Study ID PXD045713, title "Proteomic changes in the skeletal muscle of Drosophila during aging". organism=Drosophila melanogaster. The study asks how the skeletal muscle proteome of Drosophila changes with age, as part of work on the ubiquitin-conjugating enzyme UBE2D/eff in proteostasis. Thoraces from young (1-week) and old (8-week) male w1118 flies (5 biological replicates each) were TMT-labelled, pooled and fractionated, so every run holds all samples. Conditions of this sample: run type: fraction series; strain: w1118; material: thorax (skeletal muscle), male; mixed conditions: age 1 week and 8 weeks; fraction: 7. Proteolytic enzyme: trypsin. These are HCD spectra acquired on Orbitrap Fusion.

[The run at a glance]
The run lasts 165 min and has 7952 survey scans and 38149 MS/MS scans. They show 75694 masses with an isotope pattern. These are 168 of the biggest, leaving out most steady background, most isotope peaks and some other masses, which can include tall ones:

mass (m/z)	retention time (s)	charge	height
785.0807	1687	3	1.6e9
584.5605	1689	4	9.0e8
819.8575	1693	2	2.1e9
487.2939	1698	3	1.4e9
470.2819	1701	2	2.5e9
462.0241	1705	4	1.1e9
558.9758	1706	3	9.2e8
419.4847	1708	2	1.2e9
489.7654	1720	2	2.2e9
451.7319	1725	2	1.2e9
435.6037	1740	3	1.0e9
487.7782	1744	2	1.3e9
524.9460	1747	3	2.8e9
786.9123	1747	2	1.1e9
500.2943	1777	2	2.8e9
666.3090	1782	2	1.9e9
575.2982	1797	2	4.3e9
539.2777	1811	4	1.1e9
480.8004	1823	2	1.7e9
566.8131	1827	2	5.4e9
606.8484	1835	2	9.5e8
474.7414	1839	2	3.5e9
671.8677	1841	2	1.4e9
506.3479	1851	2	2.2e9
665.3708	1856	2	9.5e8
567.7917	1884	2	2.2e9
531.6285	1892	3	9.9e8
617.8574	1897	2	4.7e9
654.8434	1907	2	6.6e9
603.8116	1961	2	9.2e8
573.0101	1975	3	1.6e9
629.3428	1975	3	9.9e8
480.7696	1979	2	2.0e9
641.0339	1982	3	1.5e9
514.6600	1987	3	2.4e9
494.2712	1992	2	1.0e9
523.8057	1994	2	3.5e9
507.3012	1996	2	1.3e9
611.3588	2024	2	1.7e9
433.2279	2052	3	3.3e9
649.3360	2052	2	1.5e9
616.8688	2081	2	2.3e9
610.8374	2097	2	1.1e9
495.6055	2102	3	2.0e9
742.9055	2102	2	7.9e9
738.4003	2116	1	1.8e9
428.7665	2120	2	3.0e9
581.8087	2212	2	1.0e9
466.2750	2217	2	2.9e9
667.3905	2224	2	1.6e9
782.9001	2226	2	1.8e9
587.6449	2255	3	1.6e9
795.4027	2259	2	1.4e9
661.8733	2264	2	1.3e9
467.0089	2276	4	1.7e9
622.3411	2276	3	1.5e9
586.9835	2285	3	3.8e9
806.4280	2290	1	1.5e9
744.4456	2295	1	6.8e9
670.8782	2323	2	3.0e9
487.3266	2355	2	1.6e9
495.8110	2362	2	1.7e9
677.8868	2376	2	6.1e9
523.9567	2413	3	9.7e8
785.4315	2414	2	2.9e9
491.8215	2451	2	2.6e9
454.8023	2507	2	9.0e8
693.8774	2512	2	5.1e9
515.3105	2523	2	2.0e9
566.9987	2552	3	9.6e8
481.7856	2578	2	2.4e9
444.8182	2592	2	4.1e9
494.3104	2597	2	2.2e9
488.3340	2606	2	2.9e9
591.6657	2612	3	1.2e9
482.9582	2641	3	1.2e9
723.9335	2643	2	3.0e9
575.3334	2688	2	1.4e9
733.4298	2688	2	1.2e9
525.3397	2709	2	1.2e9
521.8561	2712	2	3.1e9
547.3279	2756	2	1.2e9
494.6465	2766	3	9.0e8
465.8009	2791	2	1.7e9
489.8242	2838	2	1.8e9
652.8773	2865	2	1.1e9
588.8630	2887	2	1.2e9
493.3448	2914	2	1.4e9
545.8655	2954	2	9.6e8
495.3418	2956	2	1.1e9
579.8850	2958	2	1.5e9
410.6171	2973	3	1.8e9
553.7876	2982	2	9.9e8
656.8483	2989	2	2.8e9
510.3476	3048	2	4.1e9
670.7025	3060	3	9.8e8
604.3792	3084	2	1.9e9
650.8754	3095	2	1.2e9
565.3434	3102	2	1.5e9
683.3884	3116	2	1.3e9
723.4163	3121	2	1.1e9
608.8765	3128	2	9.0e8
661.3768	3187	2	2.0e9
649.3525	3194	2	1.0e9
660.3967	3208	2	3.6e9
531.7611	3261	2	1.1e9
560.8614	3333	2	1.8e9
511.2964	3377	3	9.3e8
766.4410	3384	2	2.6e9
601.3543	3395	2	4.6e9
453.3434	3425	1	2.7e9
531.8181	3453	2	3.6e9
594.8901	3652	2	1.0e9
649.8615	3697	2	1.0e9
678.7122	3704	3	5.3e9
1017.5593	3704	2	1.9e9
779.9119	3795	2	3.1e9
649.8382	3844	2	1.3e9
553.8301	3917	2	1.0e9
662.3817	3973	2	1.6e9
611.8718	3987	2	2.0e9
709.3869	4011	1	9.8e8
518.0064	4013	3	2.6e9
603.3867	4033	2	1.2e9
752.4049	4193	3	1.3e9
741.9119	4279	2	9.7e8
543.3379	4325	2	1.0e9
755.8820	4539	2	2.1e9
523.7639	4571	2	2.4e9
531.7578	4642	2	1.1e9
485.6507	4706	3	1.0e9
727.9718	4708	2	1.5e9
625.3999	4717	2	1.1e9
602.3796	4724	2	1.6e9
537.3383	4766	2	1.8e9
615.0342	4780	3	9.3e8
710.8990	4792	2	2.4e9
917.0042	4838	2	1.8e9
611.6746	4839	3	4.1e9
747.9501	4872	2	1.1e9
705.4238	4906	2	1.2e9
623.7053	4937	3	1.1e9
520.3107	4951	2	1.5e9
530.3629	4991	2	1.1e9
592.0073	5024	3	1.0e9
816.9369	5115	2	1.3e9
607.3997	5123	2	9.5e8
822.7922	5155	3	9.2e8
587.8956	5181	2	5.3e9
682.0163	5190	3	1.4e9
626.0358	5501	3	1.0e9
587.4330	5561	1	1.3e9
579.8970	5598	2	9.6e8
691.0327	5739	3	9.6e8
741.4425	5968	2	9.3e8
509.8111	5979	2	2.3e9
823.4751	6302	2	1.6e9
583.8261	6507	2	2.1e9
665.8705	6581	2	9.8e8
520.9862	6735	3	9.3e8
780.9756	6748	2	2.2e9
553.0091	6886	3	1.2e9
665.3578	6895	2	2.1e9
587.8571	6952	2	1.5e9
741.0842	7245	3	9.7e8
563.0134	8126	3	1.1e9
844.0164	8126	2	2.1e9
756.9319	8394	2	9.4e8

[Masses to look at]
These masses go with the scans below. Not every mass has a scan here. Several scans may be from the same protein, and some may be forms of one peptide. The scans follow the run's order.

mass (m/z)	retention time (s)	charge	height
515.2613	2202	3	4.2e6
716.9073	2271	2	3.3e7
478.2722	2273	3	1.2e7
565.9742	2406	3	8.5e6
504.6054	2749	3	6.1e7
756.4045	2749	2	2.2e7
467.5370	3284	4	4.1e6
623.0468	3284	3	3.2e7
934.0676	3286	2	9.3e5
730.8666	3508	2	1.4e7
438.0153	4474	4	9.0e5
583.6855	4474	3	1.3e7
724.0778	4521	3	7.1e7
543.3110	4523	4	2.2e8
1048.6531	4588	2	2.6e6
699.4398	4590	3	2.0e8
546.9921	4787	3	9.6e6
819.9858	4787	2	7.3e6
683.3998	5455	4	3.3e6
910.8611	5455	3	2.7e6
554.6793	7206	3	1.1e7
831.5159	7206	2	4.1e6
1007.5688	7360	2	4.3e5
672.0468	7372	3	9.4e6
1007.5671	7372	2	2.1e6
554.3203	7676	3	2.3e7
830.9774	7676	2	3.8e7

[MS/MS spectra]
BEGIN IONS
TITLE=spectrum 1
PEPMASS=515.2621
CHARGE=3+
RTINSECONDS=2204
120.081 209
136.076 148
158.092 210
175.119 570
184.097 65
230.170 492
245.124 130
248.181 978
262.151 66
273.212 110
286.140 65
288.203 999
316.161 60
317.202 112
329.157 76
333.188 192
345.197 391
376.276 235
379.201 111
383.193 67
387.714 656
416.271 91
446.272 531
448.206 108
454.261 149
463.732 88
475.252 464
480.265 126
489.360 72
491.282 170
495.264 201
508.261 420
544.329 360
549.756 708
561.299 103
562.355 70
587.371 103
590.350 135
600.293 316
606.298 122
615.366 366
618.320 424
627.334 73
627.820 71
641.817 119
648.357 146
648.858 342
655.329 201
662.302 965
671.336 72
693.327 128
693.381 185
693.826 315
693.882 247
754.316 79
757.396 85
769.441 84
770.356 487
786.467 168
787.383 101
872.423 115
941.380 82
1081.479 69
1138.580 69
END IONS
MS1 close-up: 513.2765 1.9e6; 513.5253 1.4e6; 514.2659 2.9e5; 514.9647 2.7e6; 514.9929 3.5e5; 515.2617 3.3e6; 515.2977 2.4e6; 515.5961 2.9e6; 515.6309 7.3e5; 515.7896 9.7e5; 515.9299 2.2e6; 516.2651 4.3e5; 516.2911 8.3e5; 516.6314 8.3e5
Fragment annotation: [(175.119, "y1"), (262.151, "y2"), (333.188, "y3"), (446.272, "y4"), (561.299, "y5"), (618.320, "y6"), (387.714, "y7^2"), (600.293, "y10^2"), (345.197, "b1"), (508.261, "b2"), (655.329, "b3"), (770.356, "b4"), (463.732, "b5^2"), (549.756, "b7^2"), (606.298, "b8^2"), (641.817, "b9^2"), (158.092, "y1-NH3"), (245.124, "y2-NH3"), (316.161, "y3-NH3"), (757.396, "y7-NH3"), (379.201, "y7-NH3^2"), (872.423, "y8-NH3"), (1081.479, "b7-NH3"), (317.202, "a1"), (480.265, "a2"), (627.334, "a3"), (286.140, "GDI internal"), (329.157, "DRG internal"), (120.081, "immonium F"), (136.076, "immonium Y"), (230.170, "whole tag")]
Assignment: (tmt)-DYFDRGDIASR
Est. probability: 0.99
Protein: Glycogen [starch] synthase (Glys, Q9VFC8)

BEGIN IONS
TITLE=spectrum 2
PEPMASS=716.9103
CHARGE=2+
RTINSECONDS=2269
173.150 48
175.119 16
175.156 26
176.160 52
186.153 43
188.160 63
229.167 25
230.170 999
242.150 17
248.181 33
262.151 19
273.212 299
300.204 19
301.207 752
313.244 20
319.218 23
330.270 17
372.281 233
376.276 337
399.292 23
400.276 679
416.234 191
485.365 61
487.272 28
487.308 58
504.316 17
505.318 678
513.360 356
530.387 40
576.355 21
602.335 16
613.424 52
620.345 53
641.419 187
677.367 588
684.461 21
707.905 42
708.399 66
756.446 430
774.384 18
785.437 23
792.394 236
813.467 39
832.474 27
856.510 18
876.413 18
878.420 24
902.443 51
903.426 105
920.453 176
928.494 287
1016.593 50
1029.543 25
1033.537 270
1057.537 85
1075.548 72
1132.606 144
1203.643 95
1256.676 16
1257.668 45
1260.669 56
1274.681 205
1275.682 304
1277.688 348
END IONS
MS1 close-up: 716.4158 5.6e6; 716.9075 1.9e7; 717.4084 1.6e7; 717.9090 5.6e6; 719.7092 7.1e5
Fragment annotation: [(376.276, "y1"), (505.318, "y2"), (620.345, "y3"), (677.367, "y4"), (792.394, "y5"), (920.453, "y6"), (1033.537, "y7"), (1132.606, "y8"), (301.207, "b1"), (400.276, "b2"), (513.360, "b3"), (641.419, "b4"), (756.446, "b5"), (813.467, "b6"), (928.494, "b7"), (1057.537, "b8"), (487.308, "y2-H2O"), (602.335, "y3-H2O"), (774.384, "y5-H2O"), (902.443, "y6-H2O"), (903.426, "y6-NH3"), (273.212, "a1"), (372.281, "a2"), (485.365, "a3"), (613.424, "a4"), (1029.543, "a8"), (707.905, "parent-H2O^2"), (708.399, "parent-NH3^2"), (242.150, "LQ internal"), (230.170, "whole tag")]
Assignment: (tmt)-AVLQDGDEK(tmt)
Est. probability: 0.90
Protein: Puromycin-sensitive aminopeptidase (Psa-RC, E8NH92)

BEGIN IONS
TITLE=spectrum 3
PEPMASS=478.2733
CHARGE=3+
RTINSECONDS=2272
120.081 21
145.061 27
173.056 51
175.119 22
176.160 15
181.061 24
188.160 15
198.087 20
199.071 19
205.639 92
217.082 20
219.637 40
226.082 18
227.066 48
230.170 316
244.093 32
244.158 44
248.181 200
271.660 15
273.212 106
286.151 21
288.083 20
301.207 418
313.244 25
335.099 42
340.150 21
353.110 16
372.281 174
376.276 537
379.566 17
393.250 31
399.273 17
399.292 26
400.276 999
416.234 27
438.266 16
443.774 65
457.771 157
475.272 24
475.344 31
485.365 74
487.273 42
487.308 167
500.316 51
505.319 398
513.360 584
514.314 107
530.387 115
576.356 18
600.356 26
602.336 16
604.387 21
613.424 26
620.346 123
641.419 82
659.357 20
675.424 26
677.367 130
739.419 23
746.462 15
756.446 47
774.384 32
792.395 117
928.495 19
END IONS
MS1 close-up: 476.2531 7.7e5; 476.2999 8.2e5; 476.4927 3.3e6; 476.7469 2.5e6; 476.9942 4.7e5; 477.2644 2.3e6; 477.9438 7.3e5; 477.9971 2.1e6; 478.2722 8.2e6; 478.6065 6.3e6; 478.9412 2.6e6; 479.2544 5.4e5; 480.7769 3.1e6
The same neutral mass as scan 2, in a different charge state and at about the same time. The peaks in common include that scan's b4, b5, b7, y1, y2, y3, y4 and y5.
Fragment annotation: [(376.276, "y1"), (505.319, "y2"), (620.346, "y3"), (677.367, "y4"), (792.395, "y5"), (301.207, "b1"), (400.276, "b2"), (513.360, "b3"), (641.419, "b4"), (756.446, "b5"), (928.495, "b7"), (487.308, "y2-H2O"), (244.158, "y2-H2O^2"), (602.336, "y3-H2O"), (659.357, "y4-H2O"), (774.384, "y5-H2O"), (739.419, "b5-NH3"), (273.212, "a1"), (372.281, "a2"), (485.365, "a3"), (613.424, "a4"), (145.061, "DG-CO internal"), (173.056, "DG internal"), (244.093, "QD internal"), (288.083, "DGD internal"), (230.170, "whole tag")]
Assignment: (tmt)-AVLQDGDEK(tmt)
Est. probability: 0.99
Protein: Puromycin-sensitive aminopeptidase (Psa-RC, E8NH92)

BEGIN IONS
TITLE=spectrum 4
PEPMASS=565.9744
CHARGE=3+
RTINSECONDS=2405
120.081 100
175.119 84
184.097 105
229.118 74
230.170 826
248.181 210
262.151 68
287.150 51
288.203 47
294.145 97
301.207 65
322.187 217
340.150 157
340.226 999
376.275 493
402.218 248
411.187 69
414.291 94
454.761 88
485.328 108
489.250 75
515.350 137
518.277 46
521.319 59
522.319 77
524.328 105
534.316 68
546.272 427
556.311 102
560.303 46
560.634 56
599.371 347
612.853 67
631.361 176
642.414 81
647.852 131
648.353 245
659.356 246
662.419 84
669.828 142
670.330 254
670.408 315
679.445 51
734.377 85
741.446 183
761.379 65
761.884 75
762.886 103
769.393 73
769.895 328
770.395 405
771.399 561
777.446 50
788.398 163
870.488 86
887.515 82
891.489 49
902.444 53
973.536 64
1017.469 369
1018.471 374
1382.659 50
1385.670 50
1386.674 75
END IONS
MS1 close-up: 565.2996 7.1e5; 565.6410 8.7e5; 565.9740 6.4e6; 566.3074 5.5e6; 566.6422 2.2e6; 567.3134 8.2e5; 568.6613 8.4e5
Fragment annotation: [(376.275, "y1"), (679.445, "y3"), (340.226, "y3^2"), (454.761, "y5^2"), (647.852, "y9^2"), (402.218, "b2"), (489.250, "b3"), (546.272, "b4"), (659.356, "b5"), (788.398, "b6"), (902.444, "b7"), (1017.469, "b8"), (515.350, "y2-NH3"), (662.419, "y3-NH3"), (777.446, "y4-NH3"), (891.489, "y5-NH3"), (770.395, "b6-H2O"), (518.277, "a4"), (631.361, "a5"), (560.303, "parent-NH3^3"), (120.081, "immonium F"), (230.170, "whole tag"), (560.634, "parent-NH3^3 M+1"), (1018.471, "b8 M+1")]
Assignment: (tmt)-GDSGIENDFRK(tmt)
Est. probability: 0.99
Protein: Bloated, isoform D (blo, B7YZT7)

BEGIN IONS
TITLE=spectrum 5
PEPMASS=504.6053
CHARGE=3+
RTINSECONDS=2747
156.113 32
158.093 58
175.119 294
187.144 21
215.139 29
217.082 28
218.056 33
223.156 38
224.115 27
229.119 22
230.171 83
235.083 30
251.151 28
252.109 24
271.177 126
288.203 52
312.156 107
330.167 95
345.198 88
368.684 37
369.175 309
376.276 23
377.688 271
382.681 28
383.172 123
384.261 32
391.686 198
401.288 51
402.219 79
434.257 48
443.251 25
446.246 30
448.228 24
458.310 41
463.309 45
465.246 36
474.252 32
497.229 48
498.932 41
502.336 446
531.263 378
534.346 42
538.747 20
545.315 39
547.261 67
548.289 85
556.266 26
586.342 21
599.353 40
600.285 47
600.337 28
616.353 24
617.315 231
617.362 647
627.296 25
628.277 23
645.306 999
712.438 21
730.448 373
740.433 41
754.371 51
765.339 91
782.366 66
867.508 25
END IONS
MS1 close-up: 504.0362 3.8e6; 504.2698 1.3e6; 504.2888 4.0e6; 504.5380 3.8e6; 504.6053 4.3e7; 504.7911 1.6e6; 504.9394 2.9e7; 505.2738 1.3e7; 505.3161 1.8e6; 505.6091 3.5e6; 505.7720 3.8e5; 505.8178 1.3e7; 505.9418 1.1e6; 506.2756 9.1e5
Fragment annotation: [(175.119, "y1"), (288.203, "y2"), (401.288, "y3"), (502.336, "y4"), (617.362, "y5"), (730.448, "y6"), (867.508, "y7"), (434.257, "y7^2"), (345.198, "b1"), (402.219, "b2"), (531.263, "b3"), (645.306, "b4"), (782.366, "b5"), (391.686, "b5^2"), (448.228, "b6^2"), (556.266, "b8^2"), (158.093, "y1-NH3"), (271.177, "y2-NH3"), (384.261, "y3-NH3"), (599.353, "y5-H2O"), (600.337, "y5-NH3"), (712.438, "y6-H2O"), (627.296, "b4-H2O"), (628.277, "b4-NH3"), (765.339, "b5-NH3"), (382.681, "b5-H2O^2"), (383.172, "b5-NH3^2"), (497.229, "b7-NH3^2"), (547.261, "b8-H2O^2"), (617.315, "a4"), (754.371, "a5"), (498.932, "parent-NH3^3"), (187.144, "TL-CO internal"), (215.139, "TL internal"), (217.082, "DT internal"), (223.156, "HL-CO internal"), (224.115, "NH-CO internal"), (229.119, "LD internal"), (251.151, "HL internal"), (252.109, "NH internal"), (312.156, "LDT-H2O internal"), (330.167, "LDT internal"), (443.251, "LDTL internal"), (230.171, "whole tag")]
Assignment: (tmt)-DGENHLDTLLR
Est. probability: 0.99
Protein: Puromycin-sensitive aminopeptidase (Psa-RC, E8NH92)

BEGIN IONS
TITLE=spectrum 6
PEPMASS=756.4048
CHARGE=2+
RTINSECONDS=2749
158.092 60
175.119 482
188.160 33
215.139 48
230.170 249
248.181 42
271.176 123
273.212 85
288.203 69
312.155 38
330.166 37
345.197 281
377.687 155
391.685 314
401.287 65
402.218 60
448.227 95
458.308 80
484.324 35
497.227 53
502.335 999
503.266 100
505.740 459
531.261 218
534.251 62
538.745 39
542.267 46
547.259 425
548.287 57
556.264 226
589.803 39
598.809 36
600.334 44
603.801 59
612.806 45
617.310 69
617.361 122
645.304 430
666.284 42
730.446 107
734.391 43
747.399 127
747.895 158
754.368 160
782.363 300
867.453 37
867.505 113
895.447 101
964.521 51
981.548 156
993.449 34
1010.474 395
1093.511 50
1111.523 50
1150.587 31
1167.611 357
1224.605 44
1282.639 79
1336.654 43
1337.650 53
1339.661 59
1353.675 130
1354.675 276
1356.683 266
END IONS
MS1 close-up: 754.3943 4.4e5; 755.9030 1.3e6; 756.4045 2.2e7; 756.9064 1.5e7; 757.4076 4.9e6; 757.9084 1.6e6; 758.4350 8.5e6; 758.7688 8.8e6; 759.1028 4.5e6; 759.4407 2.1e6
The same neutral mass as scan 5, in a different charge state and at about the same time. Shared peaks include that scan's b8^2, y1, y2, y3, y4, y5, y6 and y7.
Fragment annotation: [(175.119, "y1"), (288.203, "y2"), (401.287, "y3"), (502.335, "y4"), (617.361, "y5"), (730.446, "y6"), (867.505, "y7"), (981.548, "y8"), (1167.611, "y10"), (345.197, "b1"), (402.218, "b2"), (531.261, "b3"), (645.304, "b4"), (782.363, "b5"), (391.685, "b5^2"), (895.447, "b6"), (448.227, "b6^2"), (1010.474, "b7"), (505.740, "b7^2"), (1111.523, "b8"), (556.264, "b8^2"), (1224.605, "b9"), (612.806, "b9^2"), (158.092, "y1-NH3"), (271.176, "y2-NH3"), (484.324, "y4-H2O"), (600.334, "y5-NH3"), (964.521, "y8-NH3"), (1150.587, "y10-NH3"), (993.449, "b7-NH3"), (497.227, "b7-NH3^2"), (1093.511, "b8-H2O"), (547.259, "b8-H2O^2"), (603.801, "b9-H2O^2"), (503.266, "a3"), (617.310, "a4"), (754.368, "a5"), (867.453, "a6"), (747.399, "parent-H2O^2"), (747.895, "parent-NH3^2"), (215.139, "TL internal"), (312.155, "LDT-H2O internal"), (330.166, "LDT internal"), (230.170, "whole tag")]
Assignment: (tmt)-DGENHLDTLLR
Est. probability: 0.99
Protein: Puromycin-sensitive aminopeptidase (Psa-RC, E8NH92)

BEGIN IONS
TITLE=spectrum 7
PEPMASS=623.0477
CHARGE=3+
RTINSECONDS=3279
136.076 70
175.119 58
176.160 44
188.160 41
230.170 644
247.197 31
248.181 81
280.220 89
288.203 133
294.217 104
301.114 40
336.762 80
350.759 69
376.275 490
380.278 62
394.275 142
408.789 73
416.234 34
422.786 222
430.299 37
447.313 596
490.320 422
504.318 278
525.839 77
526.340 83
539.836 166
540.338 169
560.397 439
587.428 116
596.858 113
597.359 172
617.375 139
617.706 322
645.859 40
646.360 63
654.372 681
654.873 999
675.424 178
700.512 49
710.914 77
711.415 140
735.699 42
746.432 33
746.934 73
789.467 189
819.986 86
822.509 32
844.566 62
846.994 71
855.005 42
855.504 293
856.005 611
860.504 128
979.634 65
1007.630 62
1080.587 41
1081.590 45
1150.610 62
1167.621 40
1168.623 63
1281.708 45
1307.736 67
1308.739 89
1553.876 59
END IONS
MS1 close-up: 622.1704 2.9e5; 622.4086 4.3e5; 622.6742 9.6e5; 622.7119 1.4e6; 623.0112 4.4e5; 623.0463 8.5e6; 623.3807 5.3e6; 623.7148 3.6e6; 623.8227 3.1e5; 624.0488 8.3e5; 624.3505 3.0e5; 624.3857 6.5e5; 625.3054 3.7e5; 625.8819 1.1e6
Fragment annotation: [(376.275, "y1"), (447.313, "y2"), (560.397, "y3"), (675.424, "y4"), (789.467, "y5"), (860.504, "y6"), (1080.587, "y8"), (1167.621, "y9"), (587.428, "b1"), (294.217, "b1^2"), (700.512, "b2"), (350.759, "b2^2"), (394.275, "b3^2"), (844.566, "b4"), (422.786, "b4^2"), (1007.630, "b5"), (504.318, "b5^2"), (539.836, "b6^2"), (596.858, "b7^2"), (1307.736, "b8"), (654.372, "b8^2"), (710.914, "b9^2"), (746.432, "b10^2"), (645.859, "b8-NH3^2"), (979.634, "a5"), (617.375, "parent-NH3^3"), (301.114, "AND internal"), (136.076, "immonium Y"), (230.170, "whole tag"), (540.338, "b6^2 M+1"), (654.873, "b8^2 M+1"), (1081.590, "y8 M+1"), (1308.739, "b8 M+1")]
Assignment: (tmt)-K(tmt)LSGYANDLAK(tmt)
Est. probability: 0.99
Protein: Ferritin light chain (Fer2LCH, Q9VA83)

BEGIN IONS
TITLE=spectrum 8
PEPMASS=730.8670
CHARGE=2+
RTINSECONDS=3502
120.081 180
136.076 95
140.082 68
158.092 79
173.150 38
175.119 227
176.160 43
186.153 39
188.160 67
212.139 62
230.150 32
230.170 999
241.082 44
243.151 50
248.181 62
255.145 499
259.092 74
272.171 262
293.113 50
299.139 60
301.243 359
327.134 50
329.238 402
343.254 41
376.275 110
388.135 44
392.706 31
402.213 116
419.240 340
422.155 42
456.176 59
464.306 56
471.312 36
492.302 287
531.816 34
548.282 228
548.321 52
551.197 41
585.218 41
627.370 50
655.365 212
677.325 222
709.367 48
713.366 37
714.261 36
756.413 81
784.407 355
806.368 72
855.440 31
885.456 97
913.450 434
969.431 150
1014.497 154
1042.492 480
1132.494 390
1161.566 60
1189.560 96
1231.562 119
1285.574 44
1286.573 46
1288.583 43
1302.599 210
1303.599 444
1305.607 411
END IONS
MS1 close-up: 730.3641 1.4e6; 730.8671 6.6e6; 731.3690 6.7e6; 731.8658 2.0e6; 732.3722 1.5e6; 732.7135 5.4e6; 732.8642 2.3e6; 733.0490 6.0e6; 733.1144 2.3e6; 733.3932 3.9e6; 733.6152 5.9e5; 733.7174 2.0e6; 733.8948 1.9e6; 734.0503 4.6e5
Fragment annotation: [(175.119, "y1"), (272.171, "y2"), (419.240, "y3"), (548.282, "y4"), (677.325, "y5"), (806.368, "y6"), (969.431, "y7"), (1132.494, "y8"), (329.238, "b1"), (492.302, "b2"), (655.365, "b3"), (784.407, "b4"), (913.450, "b5"), (1042.492, "b6"), (1189.560, "b7"), (158.092, "y1-NH3"), (255.145, "y2-NH3"), (402.213, "y3-NH3"), (301.243, "a1"), (464.306, "a2"), (627.370, "a3"), (756.413, "a4"), (885.456, "a5"), (1014.497, "a6"), (1161.566, "a7"), (241.082, "EE-H2O internal"), (259.092, "EE internal"), (293.113, "YE internal"), (299.139, "YY-CO internal"), (327.134, "YY internal"), (388.135, "EEE internal"), (422.155, "YEE internal"), (456.176, "YYE internal"), (551.197, "YEEE internal"), (585.218, "YYEE internal"), (120.081, "immonium F"), (136.076, "immonium Y"), (230.170, "whole tag")]
Assignment: (tmt)-VYYEEEFPR
Est. probability: 0.99
Protein: Bloated, isoform D (blo, B7YZT7)

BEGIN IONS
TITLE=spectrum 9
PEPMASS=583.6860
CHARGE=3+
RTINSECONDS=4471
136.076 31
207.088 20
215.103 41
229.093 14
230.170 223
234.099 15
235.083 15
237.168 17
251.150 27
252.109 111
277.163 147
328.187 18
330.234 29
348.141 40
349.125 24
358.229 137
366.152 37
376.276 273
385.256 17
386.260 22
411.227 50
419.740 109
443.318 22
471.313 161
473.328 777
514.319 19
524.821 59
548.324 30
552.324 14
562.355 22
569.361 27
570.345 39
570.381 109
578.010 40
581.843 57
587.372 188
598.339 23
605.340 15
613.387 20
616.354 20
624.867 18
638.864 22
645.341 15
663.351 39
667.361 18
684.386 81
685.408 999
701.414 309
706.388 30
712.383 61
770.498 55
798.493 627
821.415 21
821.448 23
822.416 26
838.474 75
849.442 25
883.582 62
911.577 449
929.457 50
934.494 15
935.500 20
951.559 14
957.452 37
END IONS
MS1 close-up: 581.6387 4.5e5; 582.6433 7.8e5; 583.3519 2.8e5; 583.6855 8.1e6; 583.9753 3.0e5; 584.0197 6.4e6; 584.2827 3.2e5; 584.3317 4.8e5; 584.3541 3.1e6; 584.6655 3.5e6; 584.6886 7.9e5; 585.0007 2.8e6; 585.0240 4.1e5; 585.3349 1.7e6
Fragment annotation: [(376.276, "y1"), (473.328, "y2"), (237.168, "y2^2"), (587.372, "y3"), (701.414, "y4"), (838.474, "y5"), (419.740, "y5^2"), (951.559, "y6"), (358.229, "b1"), (471.313, "b2"), (570.381, "b3"), (685.408, "b4"), (798.493, "b5"), (911.577, "b6"), (524.821, "b7^2"), (581.843, "b8^2"), (638.864, "b9^2"), (569.361, "y3-H2O"), (570.345, "y3-NH3"), (684.386, "y4-NH3"), (821.448, "y5-NH3"), (411.227, "y5-NH3^2"), (330.234, "a1"), (443.318, "a2"), (770.498, "a5"), (883.582, "a6"), (578.010, "parent-NH3^3"), (215.103, "VD internal"), (229.093, "NN internal"), (251.150, "LH internal"), (252.109, "HN internal"), (328.187, "LVD internal"), (366.152, "HNN internal"), (230.170, "whole tag")]
Assignment: (tmt)-QLVDLLHNNPK(tmt)
Est. probability: 0.99
Protein: Glutamyl-tRNA(Gln) amidotransferase subunit B, mitochondrial (GatB, Q9VCD0)

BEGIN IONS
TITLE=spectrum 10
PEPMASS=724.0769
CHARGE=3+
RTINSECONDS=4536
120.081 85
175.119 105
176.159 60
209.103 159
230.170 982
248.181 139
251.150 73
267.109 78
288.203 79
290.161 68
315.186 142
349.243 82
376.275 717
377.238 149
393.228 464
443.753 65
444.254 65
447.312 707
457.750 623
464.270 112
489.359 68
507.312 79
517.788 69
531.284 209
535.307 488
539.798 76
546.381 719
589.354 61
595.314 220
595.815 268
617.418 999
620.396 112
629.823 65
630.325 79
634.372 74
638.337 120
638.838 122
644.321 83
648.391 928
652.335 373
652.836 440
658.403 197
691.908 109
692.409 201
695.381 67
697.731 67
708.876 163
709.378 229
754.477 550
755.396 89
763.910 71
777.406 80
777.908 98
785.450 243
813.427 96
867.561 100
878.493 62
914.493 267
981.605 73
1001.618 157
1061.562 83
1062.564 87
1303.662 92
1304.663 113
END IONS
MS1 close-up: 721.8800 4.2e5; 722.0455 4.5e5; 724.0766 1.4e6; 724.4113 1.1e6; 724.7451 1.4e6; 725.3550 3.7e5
Fragment annotation: [(376.275, "y1"), (447.312, "y2"), (546.381, "y3"), (617.418, "y4"), (754.477, "y5"), (867.561, "y6"), (981.605, "y7"), (377.238, "b1"), (464.270, "b2"), (535.307, "b3"), (648.391, "b4"), (785.450, "b5"), (393.228, "b5^2"), (914.493, "b6"), (457.750, "b6^2"), (1061.562, "b7"), (531.284, "b7^2"), (595.314, "b8^2"), (1303.662, "b9"), (652.335, "b9^2"), (708.876, "b10^2"), (777.406, "b11^2"), (349.243, "a1"), (507.312, "a3"), (620.396, "a4"), (209.103, "HA internal"), (251.150, "IH internal"), (267.109, "HE internal"), (120.081, "immonium F"), (230.170, "whole tag"), (595.815, "b8^2 M+1"), (652.836, "b9^2 M+1"), (709.378, "b10^2 M+1"), (777.908, "b11^2 M+1"), (1062.564, "b7 M+1"), (1304.663, "b9 M+1")]
Assignment: (tmt)-FSAIHEFQNLHAVAK(tmt)
Est. probability: 0.99
Protein: Glycogen [starch] synthase (Glys, Q9VFC8)

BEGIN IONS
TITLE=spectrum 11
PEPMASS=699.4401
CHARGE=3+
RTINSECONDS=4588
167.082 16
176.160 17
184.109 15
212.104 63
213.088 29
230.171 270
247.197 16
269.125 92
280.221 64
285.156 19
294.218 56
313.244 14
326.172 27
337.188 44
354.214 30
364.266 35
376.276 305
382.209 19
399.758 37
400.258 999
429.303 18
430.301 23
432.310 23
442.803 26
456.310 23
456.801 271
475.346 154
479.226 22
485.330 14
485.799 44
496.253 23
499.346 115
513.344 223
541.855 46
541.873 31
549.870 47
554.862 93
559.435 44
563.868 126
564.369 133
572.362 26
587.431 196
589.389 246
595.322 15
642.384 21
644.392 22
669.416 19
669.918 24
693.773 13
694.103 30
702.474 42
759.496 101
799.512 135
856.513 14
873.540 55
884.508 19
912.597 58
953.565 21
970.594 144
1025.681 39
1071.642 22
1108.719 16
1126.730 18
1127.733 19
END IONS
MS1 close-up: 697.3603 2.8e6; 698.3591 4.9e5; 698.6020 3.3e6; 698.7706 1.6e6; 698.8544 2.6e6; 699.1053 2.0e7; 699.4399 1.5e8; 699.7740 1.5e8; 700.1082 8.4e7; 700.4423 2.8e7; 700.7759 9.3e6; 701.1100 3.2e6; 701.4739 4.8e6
Fragment annotation: [(376.276, "y1"), (475.346, "y2"), (589.389, "y3"), (702.474, "y4"), (759.496, "y5"), (873.540, "y6"), (970.594, "y7"), (485.799, "y7^2"), (1071.642, "y8"), (587.431, "b1"), (294.218, "b1^2"), (799.512, "b3"), (400.258, "b3^2"), (912.597, "b4"), (456.801, "b4^2"), (1025.681, "b5"), (513.344, "b5^2"), (1126.730, "b6"), (563.868, "b6^2"), (669.416, "b8^2"), (572.362, "y3-NH3"), (856.513, "y6-NH3"), (953.565, "y7-NH3"), (1108.719, "b6-H2O"), (554.862, "b6-H2O^2"), (559.435, "a1"), (693.773, "parent-NH3^3"), (184.109, "PN-CO internal"), (212.104, "PN internal"), (213.088, "PD internal"), (269.125, "PNG internal"), (285.156, "NGL internal"), (326.172, "PDI internal"), (382.209, "PNGL internal"), (496.253, "PNGLN internal"), (595.322, "PNGLNV internal"), (230.171, "whole tag"), (564.369, "b6^2 M+1"), (669.918, "b8^2 M+1"), (694.103, "parent-NH3^3 M+1"), (1127.733, "b6 M+1")]
Assignment: (tmt)-K(tmt)PDIITPNGLNVK(tmt)
Est. probability: 0.99
Protein: Glycogen [starch] synthase (Glys, Q9VFC8)

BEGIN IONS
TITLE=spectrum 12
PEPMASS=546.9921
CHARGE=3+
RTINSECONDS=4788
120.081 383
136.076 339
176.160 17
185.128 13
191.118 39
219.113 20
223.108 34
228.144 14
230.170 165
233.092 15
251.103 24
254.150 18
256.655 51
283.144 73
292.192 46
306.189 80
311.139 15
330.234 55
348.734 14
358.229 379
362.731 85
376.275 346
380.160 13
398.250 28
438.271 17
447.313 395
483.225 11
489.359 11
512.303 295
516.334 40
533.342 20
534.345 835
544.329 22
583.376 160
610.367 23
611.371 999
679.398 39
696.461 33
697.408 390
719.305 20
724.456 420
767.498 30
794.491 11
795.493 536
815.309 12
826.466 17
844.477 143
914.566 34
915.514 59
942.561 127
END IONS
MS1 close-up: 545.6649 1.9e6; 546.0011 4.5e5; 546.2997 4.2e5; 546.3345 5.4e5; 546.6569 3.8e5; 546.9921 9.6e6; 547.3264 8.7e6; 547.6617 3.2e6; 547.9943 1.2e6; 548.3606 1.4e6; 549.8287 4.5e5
Fragment annotation: [(376.275, "y1"), (447.313, "y2"), (534.345, "y3"), (697.408, "y4"), (844.477, "y5"), (915.514, "y6"), (358.229, "b1"), (512.303, "b3"), (611.371, "b4"), (724.456, "b5"), (795.493, "b6"), (942.561, "b7"), (516.334, "y3-H2O"), (679.398, "y4-H2O"), (826.466, "y5-H2O"), (330.234, "a1"), (583.376, "a4"), (696.461, "a5"), (767.498, "a6"), (914.566, "a7"), (185.128, "IA internal"), (191.118, "AF-CO internal"), (219.113, "AF internal"), (223.108, "YS-CO internal"), (233.092, "YS-H2O internal"), (251.103, "YS internal"), (254.150, "PGV internal"), (283.144, "FY-CO internal"), (311.139, "FY internal"), (438.271, "PGVIA internal"), (120.081, "immonium F"), (136.076, "immonium Y"), (230.170, "whole tag")]
Assignment: (tmt)-QPGVIAFYSAK(tmt)
Est. probability: 0.99
Protein: RE51958p (CG6045, Q86NS1)

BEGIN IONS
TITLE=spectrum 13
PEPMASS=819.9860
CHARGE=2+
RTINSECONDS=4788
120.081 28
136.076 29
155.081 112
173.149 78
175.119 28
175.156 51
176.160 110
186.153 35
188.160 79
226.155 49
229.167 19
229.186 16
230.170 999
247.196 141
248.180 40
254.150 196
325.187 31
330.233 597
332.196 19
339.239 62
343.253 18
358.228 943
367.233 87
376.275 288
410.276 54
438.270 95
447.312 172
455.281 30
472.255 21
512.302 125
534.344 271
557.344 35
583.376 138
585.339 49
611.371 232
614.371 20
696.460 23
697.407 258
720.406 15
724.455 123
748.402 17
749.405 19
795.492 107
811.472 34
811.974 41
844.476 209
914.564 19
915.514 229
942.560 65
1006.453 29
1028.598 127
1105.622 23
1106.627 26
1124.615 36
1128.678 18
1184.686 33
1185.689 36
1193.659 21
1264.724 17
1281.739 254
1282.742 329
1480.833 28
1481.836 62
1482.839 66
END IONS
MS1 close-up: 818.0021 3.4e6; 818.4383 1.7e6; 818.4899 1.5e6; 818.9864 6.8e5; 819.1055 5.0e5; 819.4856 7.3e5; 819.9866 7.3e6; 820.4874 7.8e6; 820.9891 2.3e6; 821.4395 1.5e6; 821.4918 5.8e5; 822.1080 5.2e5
The same neutral mass as scan 12, at another charge and at about the same time. The peaks in common include that scan's b6, b7, y1, y2, y3, y4, y5 and y6.
Fragment annotation: [(376.275, "y1"), (447.312, "y2"), (534.344, "y3"), (697.407, "y4"), (844.476, "y5"), (915.514, "y6"), (1028.598, "y7"), (1184.686, "y9"), (1281.739, "y10"), (358.228, "b1"), (455.281, "b2"), (512.302, "b3"), (611.371, "b4"), (724.455, "b5"), (795.492, "b6"), (942.560, "b7"), (1105.622, "b8"), (330.233, "a1"), (583.376, "a4"), (696.460, "a5"), (914.564, "a7"), (811.472, "parent-NH3^2"), (155.081, "PG internal"), (254.150, "PGV internal"), (332.196, "IAF internal"), (367.233, "PGVI internal"), (438.270, "PGVIA internal"), (585.339, "PGVIAF internal"), (120.081, "immonium F"), (136.076, "immonium Y"), (230.170, "whole tag"), (811.974, "parent-NH3^2 M+1"), (1106.627, "b8 M+1"), (1185.689, "y9 M+1"), (1282.742, "y10 M+1")]
Assignment: (tmt)-QPGVIAFYSAK(tmt)
Est. probability: 0.99
Protein: RE51958p (CG6045, Q86NS1)

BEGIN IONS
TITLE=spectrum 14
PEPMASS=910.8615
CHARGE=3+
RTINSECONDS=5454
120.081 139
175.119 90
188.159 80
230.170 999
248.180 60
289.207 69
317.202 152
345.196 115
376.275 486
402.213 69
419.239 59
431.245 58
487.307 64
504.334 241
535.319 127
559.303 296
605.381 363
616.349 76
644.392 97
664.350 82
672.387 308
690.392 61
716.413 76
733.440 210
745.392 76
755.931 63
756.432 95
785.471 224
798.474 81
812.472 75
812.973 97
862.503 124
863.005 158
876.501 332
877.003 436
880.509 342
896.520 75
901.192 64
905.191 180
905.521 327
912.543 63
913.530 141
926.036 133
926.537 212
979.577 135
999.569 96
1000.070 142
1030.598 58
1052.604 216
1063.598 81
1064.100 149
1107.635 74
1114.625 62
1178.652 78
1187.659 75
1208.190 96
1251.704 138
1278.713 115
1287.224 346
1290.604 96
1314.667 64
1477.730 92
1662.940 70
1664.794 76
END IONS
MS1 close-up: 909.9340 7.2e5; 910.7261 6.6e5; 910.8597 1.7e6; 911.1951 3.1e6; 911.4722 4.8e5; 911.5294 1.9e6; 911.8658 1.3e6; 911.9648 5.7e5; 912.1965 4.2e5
Fragment annotation: [(376.275, "y1"), (504.334, "y2"), (605.381, "y3"), (733.440, "y4"), (880.509, "y5"), (979.577, "y6"), (1107.635, "y7"), (317.202, "b1"), (431.245, "b3"), (559.303, "b4"), (672.387, "b5"), (785.471, "b6"), (913.530, "b7"), (535.319, "b8^2"), (755.931, "b13^2"), (812.472, "b14^2"), (876.501, "b15^2"), (926.036, "b16^2"), (999.569, "b17^2"), (1063.598, "b18^2"), (487.307, "y2-NH3"), (716.413, "y4-NH3"), (862.503, "y5-H2O"), (1052.604, "b8-NH3"), (289.207, "a1"), (644.392, "a5"), (905.191, "parent-NH3^3"), (120.081, "immonium F"), (230.170, "whole tag"), (756.432, "b13^2 M+1"), (812.973, "b14^2 M+1"), (877.003, "b15^2 M+1"), (905.521, "parent-NH3^3 M+1"), (926.537, "b16^2 M+1"), (1000.070, "b17^2 M+1"), (1064.100, "b18^2 M+1")]
Assignment: (tmt)-SGGQILQRPLSSGLQVFQTQK(tmt)
Est. probability: 0.99
Protein: RE51958p (CG6045, Q86NS1)

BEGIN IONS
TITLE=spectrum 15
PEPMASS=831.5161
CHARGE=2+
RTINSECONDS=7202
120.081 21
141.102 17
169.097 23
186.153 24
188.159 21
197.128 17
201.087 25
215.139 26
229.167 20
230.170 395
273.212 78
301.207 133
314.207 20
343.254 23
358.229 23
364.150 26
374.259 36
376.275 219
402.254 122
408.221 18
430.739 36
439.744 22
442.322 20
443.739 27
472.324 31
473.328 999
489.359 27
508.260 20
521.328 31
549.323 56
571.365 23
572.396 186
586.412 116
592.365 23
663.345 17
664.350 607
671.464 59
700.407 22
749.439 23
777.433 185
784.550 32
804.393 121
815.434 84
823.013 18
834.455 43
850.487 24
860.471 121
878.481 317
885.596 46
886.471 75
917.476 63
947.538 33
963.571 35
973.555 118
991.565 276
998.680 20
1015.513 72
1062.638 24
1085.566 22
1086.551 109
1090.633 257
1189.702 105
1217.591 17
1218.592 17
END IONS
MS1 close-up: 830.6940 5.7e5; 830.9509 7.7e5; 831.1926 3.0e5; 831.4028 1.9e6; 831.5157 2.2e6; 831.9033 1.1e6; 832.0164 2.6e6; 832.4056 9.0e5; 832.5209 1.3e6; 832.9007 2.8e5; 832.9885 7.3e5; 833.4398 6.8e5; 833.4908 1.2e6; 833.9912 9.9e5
Fragment annotation: [(376.275, "y1"), (473.328, "y2"), (572.396, "y3"), (671.464, "y4"), (784.550, "y5"), (885.596, "y6"), (998.680, "y7"), (301.207, "b1"), (402.254, "b2"), (549.323, "b3"), (664.350, "b4"), (777.433, "b5"), (878.481, "b6"), (991.565, "b7"), (1090.633, "b8"), (1189.702, "b9"), (860.471, "b6-H2O"), (973.555, "b7-H2O"), (273.212, "a1"), (374.259, "a2"), (521.328, "a3"), (749.439, "a5"), (850.487, "a6"), (963.571, "a7"), (1062.638, "a8"), (197.128, "VP internal"), (215.139, "IT internal"), (314.207, "TLV internal"), (364.150, "TFD internal"), (120.081, "immonium F"), (230.170, "whole tag")]
Assignment: (tmt)-ATFDITLVVPK(tmt)
Est. probability: 0.99
Protein: Puromycin-sensitive aminopeptidase (Psa-RC, E8NH92)

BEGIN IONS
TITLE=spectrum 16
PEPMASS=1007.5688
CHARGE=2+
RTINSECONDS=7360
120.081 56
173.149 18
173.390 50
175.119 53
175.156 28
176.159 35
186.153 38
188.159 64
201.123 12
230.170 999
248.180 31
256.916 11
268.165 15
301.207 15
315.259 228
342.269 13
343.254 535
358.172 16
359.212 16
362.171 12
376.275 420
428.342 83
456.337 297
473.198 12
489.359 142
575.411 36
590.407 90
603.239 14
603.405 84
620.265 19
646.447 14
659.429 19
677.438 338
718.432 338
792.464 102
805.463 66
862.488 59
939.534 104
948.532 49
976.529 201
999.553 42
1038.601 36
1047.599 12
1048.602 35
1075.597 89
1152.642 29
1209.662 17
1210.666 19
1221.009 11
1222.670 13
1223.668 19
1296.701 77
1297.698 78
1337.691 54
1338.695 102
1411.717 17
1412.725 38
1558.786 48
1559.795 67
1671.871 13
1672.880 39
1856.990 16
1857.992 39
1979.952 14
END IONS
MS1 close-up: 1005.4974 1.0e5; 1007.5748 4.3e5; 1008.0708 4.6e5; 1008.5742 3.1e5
Fragment annotation: [(376.275, "y1"), (489.359, "y2"), (590.407, "y3"), (677.438, "y4"), (792.464, "y5"), (939.534, "y6"), (1038.601, "y7"), (1152.642, "y8"), (1209.662, "y9"), (1296.701, "y10"), (1411.717, "y11"), (1558.786, "y12"), (1671.871, "y13"), (343.254, "b1"), (456.337, "b2"), (603.405, "b3"), (718.432, "b4"), (805.463, "b5"), (862.488, "b6"), (976.529, "b7"), (1075.597, "b8"), (1222.670, "b9"), (1337.691, "b10"), (659.429, "y4-H2O"), (315.259, "a1"), (428.342, "a2"), (575.411, "a3"), (948.532, "a7"), (1047.599, "a8"), (358.172, "SGNV internal"), (362.171, "VFD internal"), (120.081, "immonium F"), (230.170, "whole tag"), (1210.666, "y9 M+1"), (1223.668, "b9 M+1"), (1297.698, "y10 M+1"), (1559.795, "y12 M+1")]
Assignment: (tmt)-LIFDSGNVFDSTLK(tmt)
Est. probability: 0.99
Protein: Putative thrombospondin (Tsp, Q968S4)

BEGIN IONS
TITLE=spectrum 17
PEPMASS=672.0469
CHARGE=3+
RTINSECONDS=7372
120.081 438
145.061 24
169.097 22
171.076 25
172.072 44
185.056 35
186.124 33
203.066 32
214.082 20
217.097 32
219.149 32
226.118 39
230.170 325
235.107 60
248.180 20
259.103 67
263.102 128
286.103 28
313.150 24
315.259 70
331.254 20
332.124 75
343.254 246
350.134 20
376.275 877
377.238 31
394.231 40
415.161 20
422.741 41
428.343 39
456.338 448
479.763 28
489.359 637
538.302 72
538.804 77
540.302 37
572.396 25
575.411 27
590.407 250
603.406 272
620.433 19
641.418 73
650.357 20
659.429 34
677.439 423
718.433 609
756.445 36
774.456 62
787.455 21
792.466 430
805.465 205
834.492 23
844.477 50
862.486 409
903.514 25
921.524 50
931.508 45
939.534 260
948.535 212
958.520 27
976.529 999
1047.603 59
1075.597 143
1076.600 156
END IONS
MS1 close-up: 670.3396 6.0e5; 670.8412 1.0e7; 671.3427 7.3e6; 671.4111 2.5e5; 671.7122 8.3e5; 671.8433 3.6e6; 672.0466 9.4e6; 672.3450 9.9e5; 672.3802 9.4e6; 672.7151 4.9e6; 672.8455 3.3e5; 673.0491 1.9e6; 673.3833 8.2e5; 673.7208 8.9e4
Same neutral mass as scan 16, at another charge and at about the same time. Recurring here: scan 16's b7, b8, y1, y2, y3, y4, y5 and y6.
Fragment annotation: [(376.275, "y1"), (489.359, "y2"), (590.407, "y3"), (677.439, "y4"), (792.466, "y5"), (939.534, "y6"), (343.254, "b1"), (456.338, "b2"), (603.406, "b3"), (718.433, "b4"), (805.465, "b5"), (862.486, "b6"), (976.529, "b7"), (1075.597, "b8"), (572.396, "y3-H2O"), (659.429, "y4-H2O"), (774.456, "y5-H2O"), (921.524, "y6-H2O"), (787.455, "b5-H2O"), (844.477, "b6-H2O"), (958.520, "b7-H2O"), (315.259, "a1"), (428.343, "a2"), (575.411, "a3"), (834.492, "a6"), (948.535, "a7"), (1047.603, "a8"), (145.061, "SG internal"), (172.072, "GN internal"), (185.056, "DS-H2O internal"), (203.066, "DS internal"), (235.107, "FD-CO internal"), (259.103, "SGN internal"), (263.102, "FD internal"), (332.124, "FDS-H2O internal"), (350.134, "FDS internal"), (120.081, "immonium F"), (230.170, "whole tag"), (1076.600, "b8 M+1")]
Assignment: (tmt)-LIFDSGNVFDSTLK(tmt)
Est. probability: 0.99
Protein: Putative thrombospondin (Tsp, Q968S4)

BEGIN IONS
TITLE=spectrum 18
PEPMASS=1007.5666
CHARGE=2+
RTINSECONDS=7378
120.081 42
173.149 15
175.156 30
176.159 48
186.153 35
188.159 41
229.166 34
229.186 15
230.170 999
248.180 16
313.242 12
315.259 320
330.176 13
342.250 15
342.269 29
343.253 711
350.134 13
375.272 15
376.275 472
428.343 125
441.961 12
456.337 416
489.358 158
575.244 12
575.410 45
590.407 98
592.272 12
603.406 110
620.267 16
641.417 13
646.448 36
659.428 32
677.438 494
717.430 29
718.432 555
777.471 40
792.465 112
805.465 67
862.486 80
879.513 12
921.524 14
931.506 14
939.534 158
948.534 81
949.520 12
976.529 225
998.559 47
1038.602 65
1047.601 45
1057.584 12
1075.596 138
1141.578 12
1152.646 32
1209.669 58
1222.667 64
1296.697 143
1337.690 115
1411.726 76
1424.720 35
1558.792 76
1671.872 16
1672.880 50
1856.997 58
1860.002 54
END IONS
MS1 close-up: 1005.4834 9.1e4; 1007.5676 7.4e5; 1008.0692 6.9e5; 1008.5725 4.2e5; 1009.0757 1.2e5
The same neutral mass as scan 17, at another charge and at about the same time. Recurring here: that scan's b7, b8, y1, y2, y3, y4, y5 and y6.
Fragment annotation: [(376.275, "y1"), (489.358, "y2"), (590.407, "y3"), (677.438, "y4"), (792.465, "y5"), (939.534, "y6"), (1038.602, "y7"), (1152.646, "y8"), (1209.669, "y9"), (1296.697, "y10"), (1411.726, "y11"), (1558.792, "y12"), (1671.872, "y13"), (343.253, "b1"), (456.337, "b2"), (603.406, "b3"), (718.432, "b4"), (805.465, "b5"), (862.486, "b6"), (976.529, "b7"), (1075.596, "b8"), (1222.667, "b9"), (1337.690, "b10"), (1424.720, "b11"), (659.428, "y4-H2O"), (921.524, "y6-H2O"), (1057.584, "b8-H2O"), (315.259, "a1"), (428.343, "a2"), (575.410, "a3"), (777.471, "a5"), (948.534, "a7"), (1047.601, "a8"), (998.559, "parent-H2O^2"), (350.134, "FDS internal"), (120.081, "immonium F"), (230.170, "whole tag")]
Assignment: (tmt)-LIFDSGNVFDSTLK(tmt)
Est. probability: 0.99
Protein: Putative thrombospondin (Tsp, Q968S4)

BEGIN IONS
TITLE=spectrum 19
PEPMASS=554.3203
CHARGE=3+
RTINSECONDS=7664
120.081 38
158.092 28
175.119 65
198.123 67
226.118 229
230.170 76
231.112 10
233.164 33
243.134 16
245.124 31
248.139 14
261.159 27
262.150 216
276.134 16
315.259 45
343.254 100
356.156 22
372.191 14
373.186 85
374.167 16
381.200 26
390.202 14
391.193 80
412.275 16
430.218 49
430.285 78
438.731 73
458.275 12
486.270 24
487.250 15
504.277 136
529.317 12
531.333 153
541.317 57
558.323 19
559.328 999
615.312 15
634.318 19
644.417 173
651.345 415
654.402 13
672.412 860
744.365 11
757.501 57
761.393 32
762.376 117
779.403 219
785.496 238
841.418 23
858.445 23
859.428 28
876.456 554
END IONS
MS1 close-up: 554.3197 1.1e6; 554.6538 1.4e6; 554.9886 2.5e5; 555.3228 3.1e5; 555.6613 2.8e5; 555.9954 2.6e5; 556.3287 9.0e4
Fragment annotation: [(175.119, "y1"), (262.150, "y2"), (391.193, "y3"), (504.277, "y4"), (651.345, "y5"), (779.403, "y6"), (390.202, "y6^2"), (876.456, "y7"), (438.731, "y7^2"), (343.254, "b1"), (430.285, "b2"), (559.328, "b3"), (672.412, "b4"), (785.496, "b5"), (158.092, "y1-NH3"), (245.124, "y2-NH3"), (373.186, "y3-H2O"), (374.167, "y3-NH3"), (486.270, "y4-H2O"), (487.250, "y4-NH3"), (634.318, "y5-NH3"), (761.393, "y6-H2O"), (762.376, "y6-NH3"), (381.200, "y6-H2O^2"), (858.445, "y7-H2O"), (859.428, "y7-NH3"), (430.218, "y7-NH3^2"), (412.275, "b2-H2O"), (541.317, "b3-H2O"), (654.402, "b4-H2O"), (315.259, "a1"), (531.333, "a3"), (644.417, "a4"), (757.501, "a5"), (198.123, "PQ-CO internal"), (226.118, "PQ internal"), (233.164, "FL-CO internal"), (243.134, "EL internal"), (248.139, "QF-CO internal"), (261.159, "FL internal"), (276.134, "QF internal"), (615.312, "PQFLE internal"), (120.081, "immonium F"), (230.170, "whole tag")]
Assignment: (tmt)-ISELLPQFLESR
Est. probability: 0.99
Protein: RE51958p (CG6045, Q86NS1)

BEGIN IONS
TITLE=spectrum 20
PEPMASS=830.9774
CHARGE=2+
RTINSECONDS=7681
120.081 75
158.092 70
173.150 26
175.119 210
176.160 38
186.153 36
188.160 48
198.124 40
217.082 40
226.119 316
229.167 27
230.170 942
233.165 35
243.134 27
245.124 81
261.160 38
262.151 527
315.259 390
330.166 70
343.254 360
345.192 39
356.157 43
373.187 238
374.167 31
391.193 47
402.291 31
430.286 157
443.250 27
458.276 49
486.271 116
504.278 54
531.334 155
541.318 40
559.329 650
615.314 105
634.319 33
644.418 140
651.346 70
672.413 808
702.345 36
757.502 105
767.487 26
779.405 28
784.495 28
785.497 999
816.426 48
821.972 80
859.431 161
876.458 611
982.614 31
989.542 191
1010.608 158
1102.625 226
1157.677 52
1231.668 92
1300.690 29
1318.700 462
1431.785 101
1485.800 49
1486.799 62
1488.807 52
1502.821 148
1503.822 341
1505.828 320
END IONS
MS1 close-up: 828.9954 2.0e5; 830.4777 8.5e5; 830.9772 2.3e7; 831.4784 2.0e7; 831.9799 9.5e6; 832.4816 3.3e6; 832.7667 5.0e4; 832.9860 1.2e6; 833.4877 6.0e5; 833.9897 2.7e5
Same neutral mass as scan 19, in a different charge state and at about the same time. Shared peaks include that scan's b5, y1, y2, y3, y4, y5, y6 and y7.
Fragment annotation: [(175.119, "y1"), (262.151, "y2"), (391.193, "y3"), (504.278, "y4"), (651.346, "y5"), (779.405, "y6"), (876.458, "y7"), (989.542, "y8"), (1102.625, "y9"), (1231.668, "y10"), (1318.700, "y11"), (343.254, "b1"), (430.286, "b2"), (559.329, "b3"), (672.413, "b4"), (785.497, "b5"), (1010.608, "b7"), (1157.677, "b8"), (158.092, "y1-NH3"), (245.124, "y2-NH3"), (373.187, "y3-H2O"), (374.167, "y3-NH3"), (486.271, "y4-H2O"), (634.319, "y5-NH3"), (859.431, "y7-NH3"), (1300.690, "y11-H2O"), (541.318, "b3-H2O"), (767.487, "b5-H2O"), (315.259, "a1"), (402.291, "a2"), (531.334, "a3"), (644.418, "a4"), (757.502, "a5"), (982.614, "a7"), (821.972, "parent-H2O^2"), (198.124, "PQ-CO internal"), (217.082, "SE internal"), (226.119, "PQ internal"), (233.165, "FL-CO internal"), (243.134, "EL internal"), (261.160, "FL internal"), (330.166, "SEL internal"), (443.250, "SELL internal"), (615.314, "PQFLE internal"), (702.345, "PQFLES internal"), (120.081, "immonium F"), (230.170, "whole tag")]
Assignment: (tmt)-ISELLPQFLESR
Est. probability: 0.99
Protein: RE51958p (CG6045, Q86NS1)

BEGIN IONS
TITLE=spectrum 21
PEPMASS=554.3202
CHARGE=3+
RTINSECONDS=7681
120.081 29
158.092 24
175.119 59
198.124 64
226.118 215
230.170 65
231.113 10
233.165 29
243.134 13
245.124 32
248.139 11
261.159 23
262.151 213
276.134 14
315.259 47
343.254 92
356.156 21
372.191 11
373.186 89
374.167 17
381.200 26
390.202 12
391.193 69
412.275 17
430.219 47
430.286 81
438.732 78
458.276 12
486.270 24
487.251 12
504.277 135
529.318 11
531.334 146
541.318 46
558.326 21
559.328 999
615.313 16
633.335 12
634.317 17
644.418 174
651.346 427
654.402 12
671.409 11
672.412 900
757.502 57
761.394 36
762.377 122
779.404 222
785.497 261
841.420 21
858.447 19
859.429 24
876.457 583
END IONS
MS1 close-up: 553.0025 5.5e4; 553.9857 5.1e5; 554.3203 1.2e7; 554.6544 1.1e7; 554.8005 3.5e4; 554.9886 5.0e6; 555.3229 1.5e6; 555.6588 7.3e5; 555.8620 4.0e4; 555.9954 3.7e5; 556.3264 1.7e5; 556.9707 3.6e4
The same precursor as scan 19 and at about the same time. Recurring here: that scan's y2, y3, y4, y5, y6, y6^2, y7 and y7^2.
Fragment annotation: [(175.119, "y1"), (262.151, "y2"), (391.193, "y3"), (504.277, "y4"), (651.346, "y5"), (779.404, "y6"), (390.202, "y6^2"), (876.457, "y7"), (438.732, "y7^2"), (343.254, "b1"), (430.286, "b2"), (559.328, "b3"), (672.412, "b4"), (785.497, "b5"), (158.092, "y1-NH3"), (245.124, "y2-NH3"), (373.186, "y3-H2O"), (374.167, "y3-NH3"), (486.270, "y4-H2O"), (487.251, "y4-NH3"), (633.335, "y5-H2O"), (634.317, "y5-NH3"), (761.394, "y6-H2O"), (762.377, "y6-NH3"), (381.200, "y6-H2O^2"), (858.447, "y7-H2O"), (859.429, "y7-NH3"), (430.219, "y7-NH3^2"), (412.275, "b2-H2O"), (541.318, "b3-H2O"), (654.402, "b4-H2O"), (315.259, "a1"), (531.334, "a3"), (644.418, "a4"), (757.502, "a5"), (198.124, "PQ-CO internal"), (226.118, "PQ internal"), (233.165, "FL-CO internal"), (243.134, "EL internal"), (248.139, "QF-CO internal"), (261.159, "FL internal"), (276.134, "QF internal"), (615.313, "PQFLE internal"), (120.081, "immonium F"), (230.170, "whole tag")]
Assignment: (tmt)-ISELLPQFLESR
Est. probability: 0.99
Protein: RE51958p (CG6045, Q86NS1)

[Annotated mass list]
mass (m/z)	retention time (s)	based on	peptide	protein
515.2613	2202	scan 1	(tmt)-DYFDRGDIASR	Glys
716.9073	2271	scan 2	(tmt)-AVLQDGDEK(tmt)	Psa-RC
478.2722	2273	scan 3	(tmt)-AVLQDGDEK(tmt)	Psa-RC
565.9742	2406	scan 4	(tmt)-GDSGIENDFRK(tmt)	blo
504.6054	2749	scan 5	(tmt)-DGENHLDTLLR	Psa-RC
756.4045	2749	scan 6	(tmt)-DGENHLDTLLR	Psa-RC
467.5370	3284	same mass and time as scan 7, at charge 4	(tmt)-K(tmt)LSGYANDLAK(tmt)	Fer2LCH
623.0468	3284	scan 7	(tmt)-K(tmt)LSGYANDLAK(tmt)	Fer2LCH
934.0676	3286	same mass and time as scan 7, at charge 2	(tmt)-K(tmt)LSGYANDLAK(tmt)	Fer2LCH
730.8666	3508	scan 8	(tmt)-VYYEEEFPR	blo
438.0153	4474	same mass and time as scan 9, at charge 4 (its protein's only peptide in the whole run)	(tmt)-QLVDLLHNNPK(tmt)	GatB (rests on one peptide)
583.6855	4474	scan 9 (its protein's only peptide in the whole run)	(tmt)-QLVDLLHNNPK(tmt)	GatB (rests on one peptide)
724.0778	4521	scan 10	(tmt)-FSAIHEFQNLHAVAK(tmt)	Glys
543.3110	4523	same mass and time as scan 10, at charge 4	(tmt)-FSAIHEFQNLHAVAK(tmt)	Glys
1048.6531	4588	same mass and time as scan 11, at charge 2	(tmt)-K(tmt)PDIITPNGLNVK(tmt)	Glys
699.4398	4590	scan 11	(tmt)-K(tmt)PDIITPNGLNVK(tmt)	Glys
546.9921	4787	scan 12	(tmt)-QPGVIAFYSAK(tmt)	RE51958p (Q86NS1)
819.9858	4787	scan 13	(tmt)-QPGVIAFYSAK(tmt)	RE51958p (Q86NS1)
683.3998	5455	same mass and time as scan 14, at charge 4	(tmt)-SGGQILQRPLSSGLQVFQTQK(tmt)	RE51958p (Q86NS1)
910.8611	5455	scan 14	(tmt)-SGGQILQRPLSSGLQVFQTQK(tmt)	RE51958p (Q86NS1)
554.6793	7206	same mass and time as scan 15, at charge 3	(tmt)-ATFDITLVVPK(tmt)	Psa-RC
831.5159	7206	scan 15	(tmt)-ATFDITLVVPK(tmt)	Psa-RC
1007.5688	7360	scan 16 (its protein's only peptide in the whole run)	(tmt)-LIFDSGNVFDSTLK(tmt)	Tsp (rests on one peptide)
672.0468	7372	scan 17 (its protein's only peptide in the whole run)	(tmt)-LIFDSGNVFDSTLK(tmt)	Tsp (rests on one peptide)
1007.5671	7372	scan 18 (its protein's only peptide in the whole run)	(tmt)-LIFDSGNVFDSTLK(tmt)	Tsp (rests on one peptide)
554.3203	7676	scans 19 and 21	(tmt)-ISELLPQFLESR	RE51958p (Q86NS1)
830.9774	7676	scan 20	(tmt)-ISELLPQFLESR	RE51958p (Q86NS1)

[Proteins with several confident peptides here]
- Scans 1, 10 and 11: 3 peptides of Glycogen [starch] synthase (Glys, Q9VFC8). These scans cover residues 36-46, 304-316 and 318-332 of its 709 residues.
- Scans 2, 3, 5, 6 and 15: 3 peptides of Puromycin-sensitive aminopeptidase (Psa-RC, E8NH92). These scans cover residues 363-373, 859-869 and 913-921 of its 1075 residues.
- Scans 4 and 8: 2 peptides of Bloated, isoform D (blo, B7YZT7). These scans cover residues 420-428 and 630-640 of its 1269 residues.
- Scans 12, 13, 14, 19, 20 and 21: 3 peptides of RE51958p (CG6045, Q86NS1). These scans cover residues 501-521, 581-591 and 915-926 of its 1254 residues.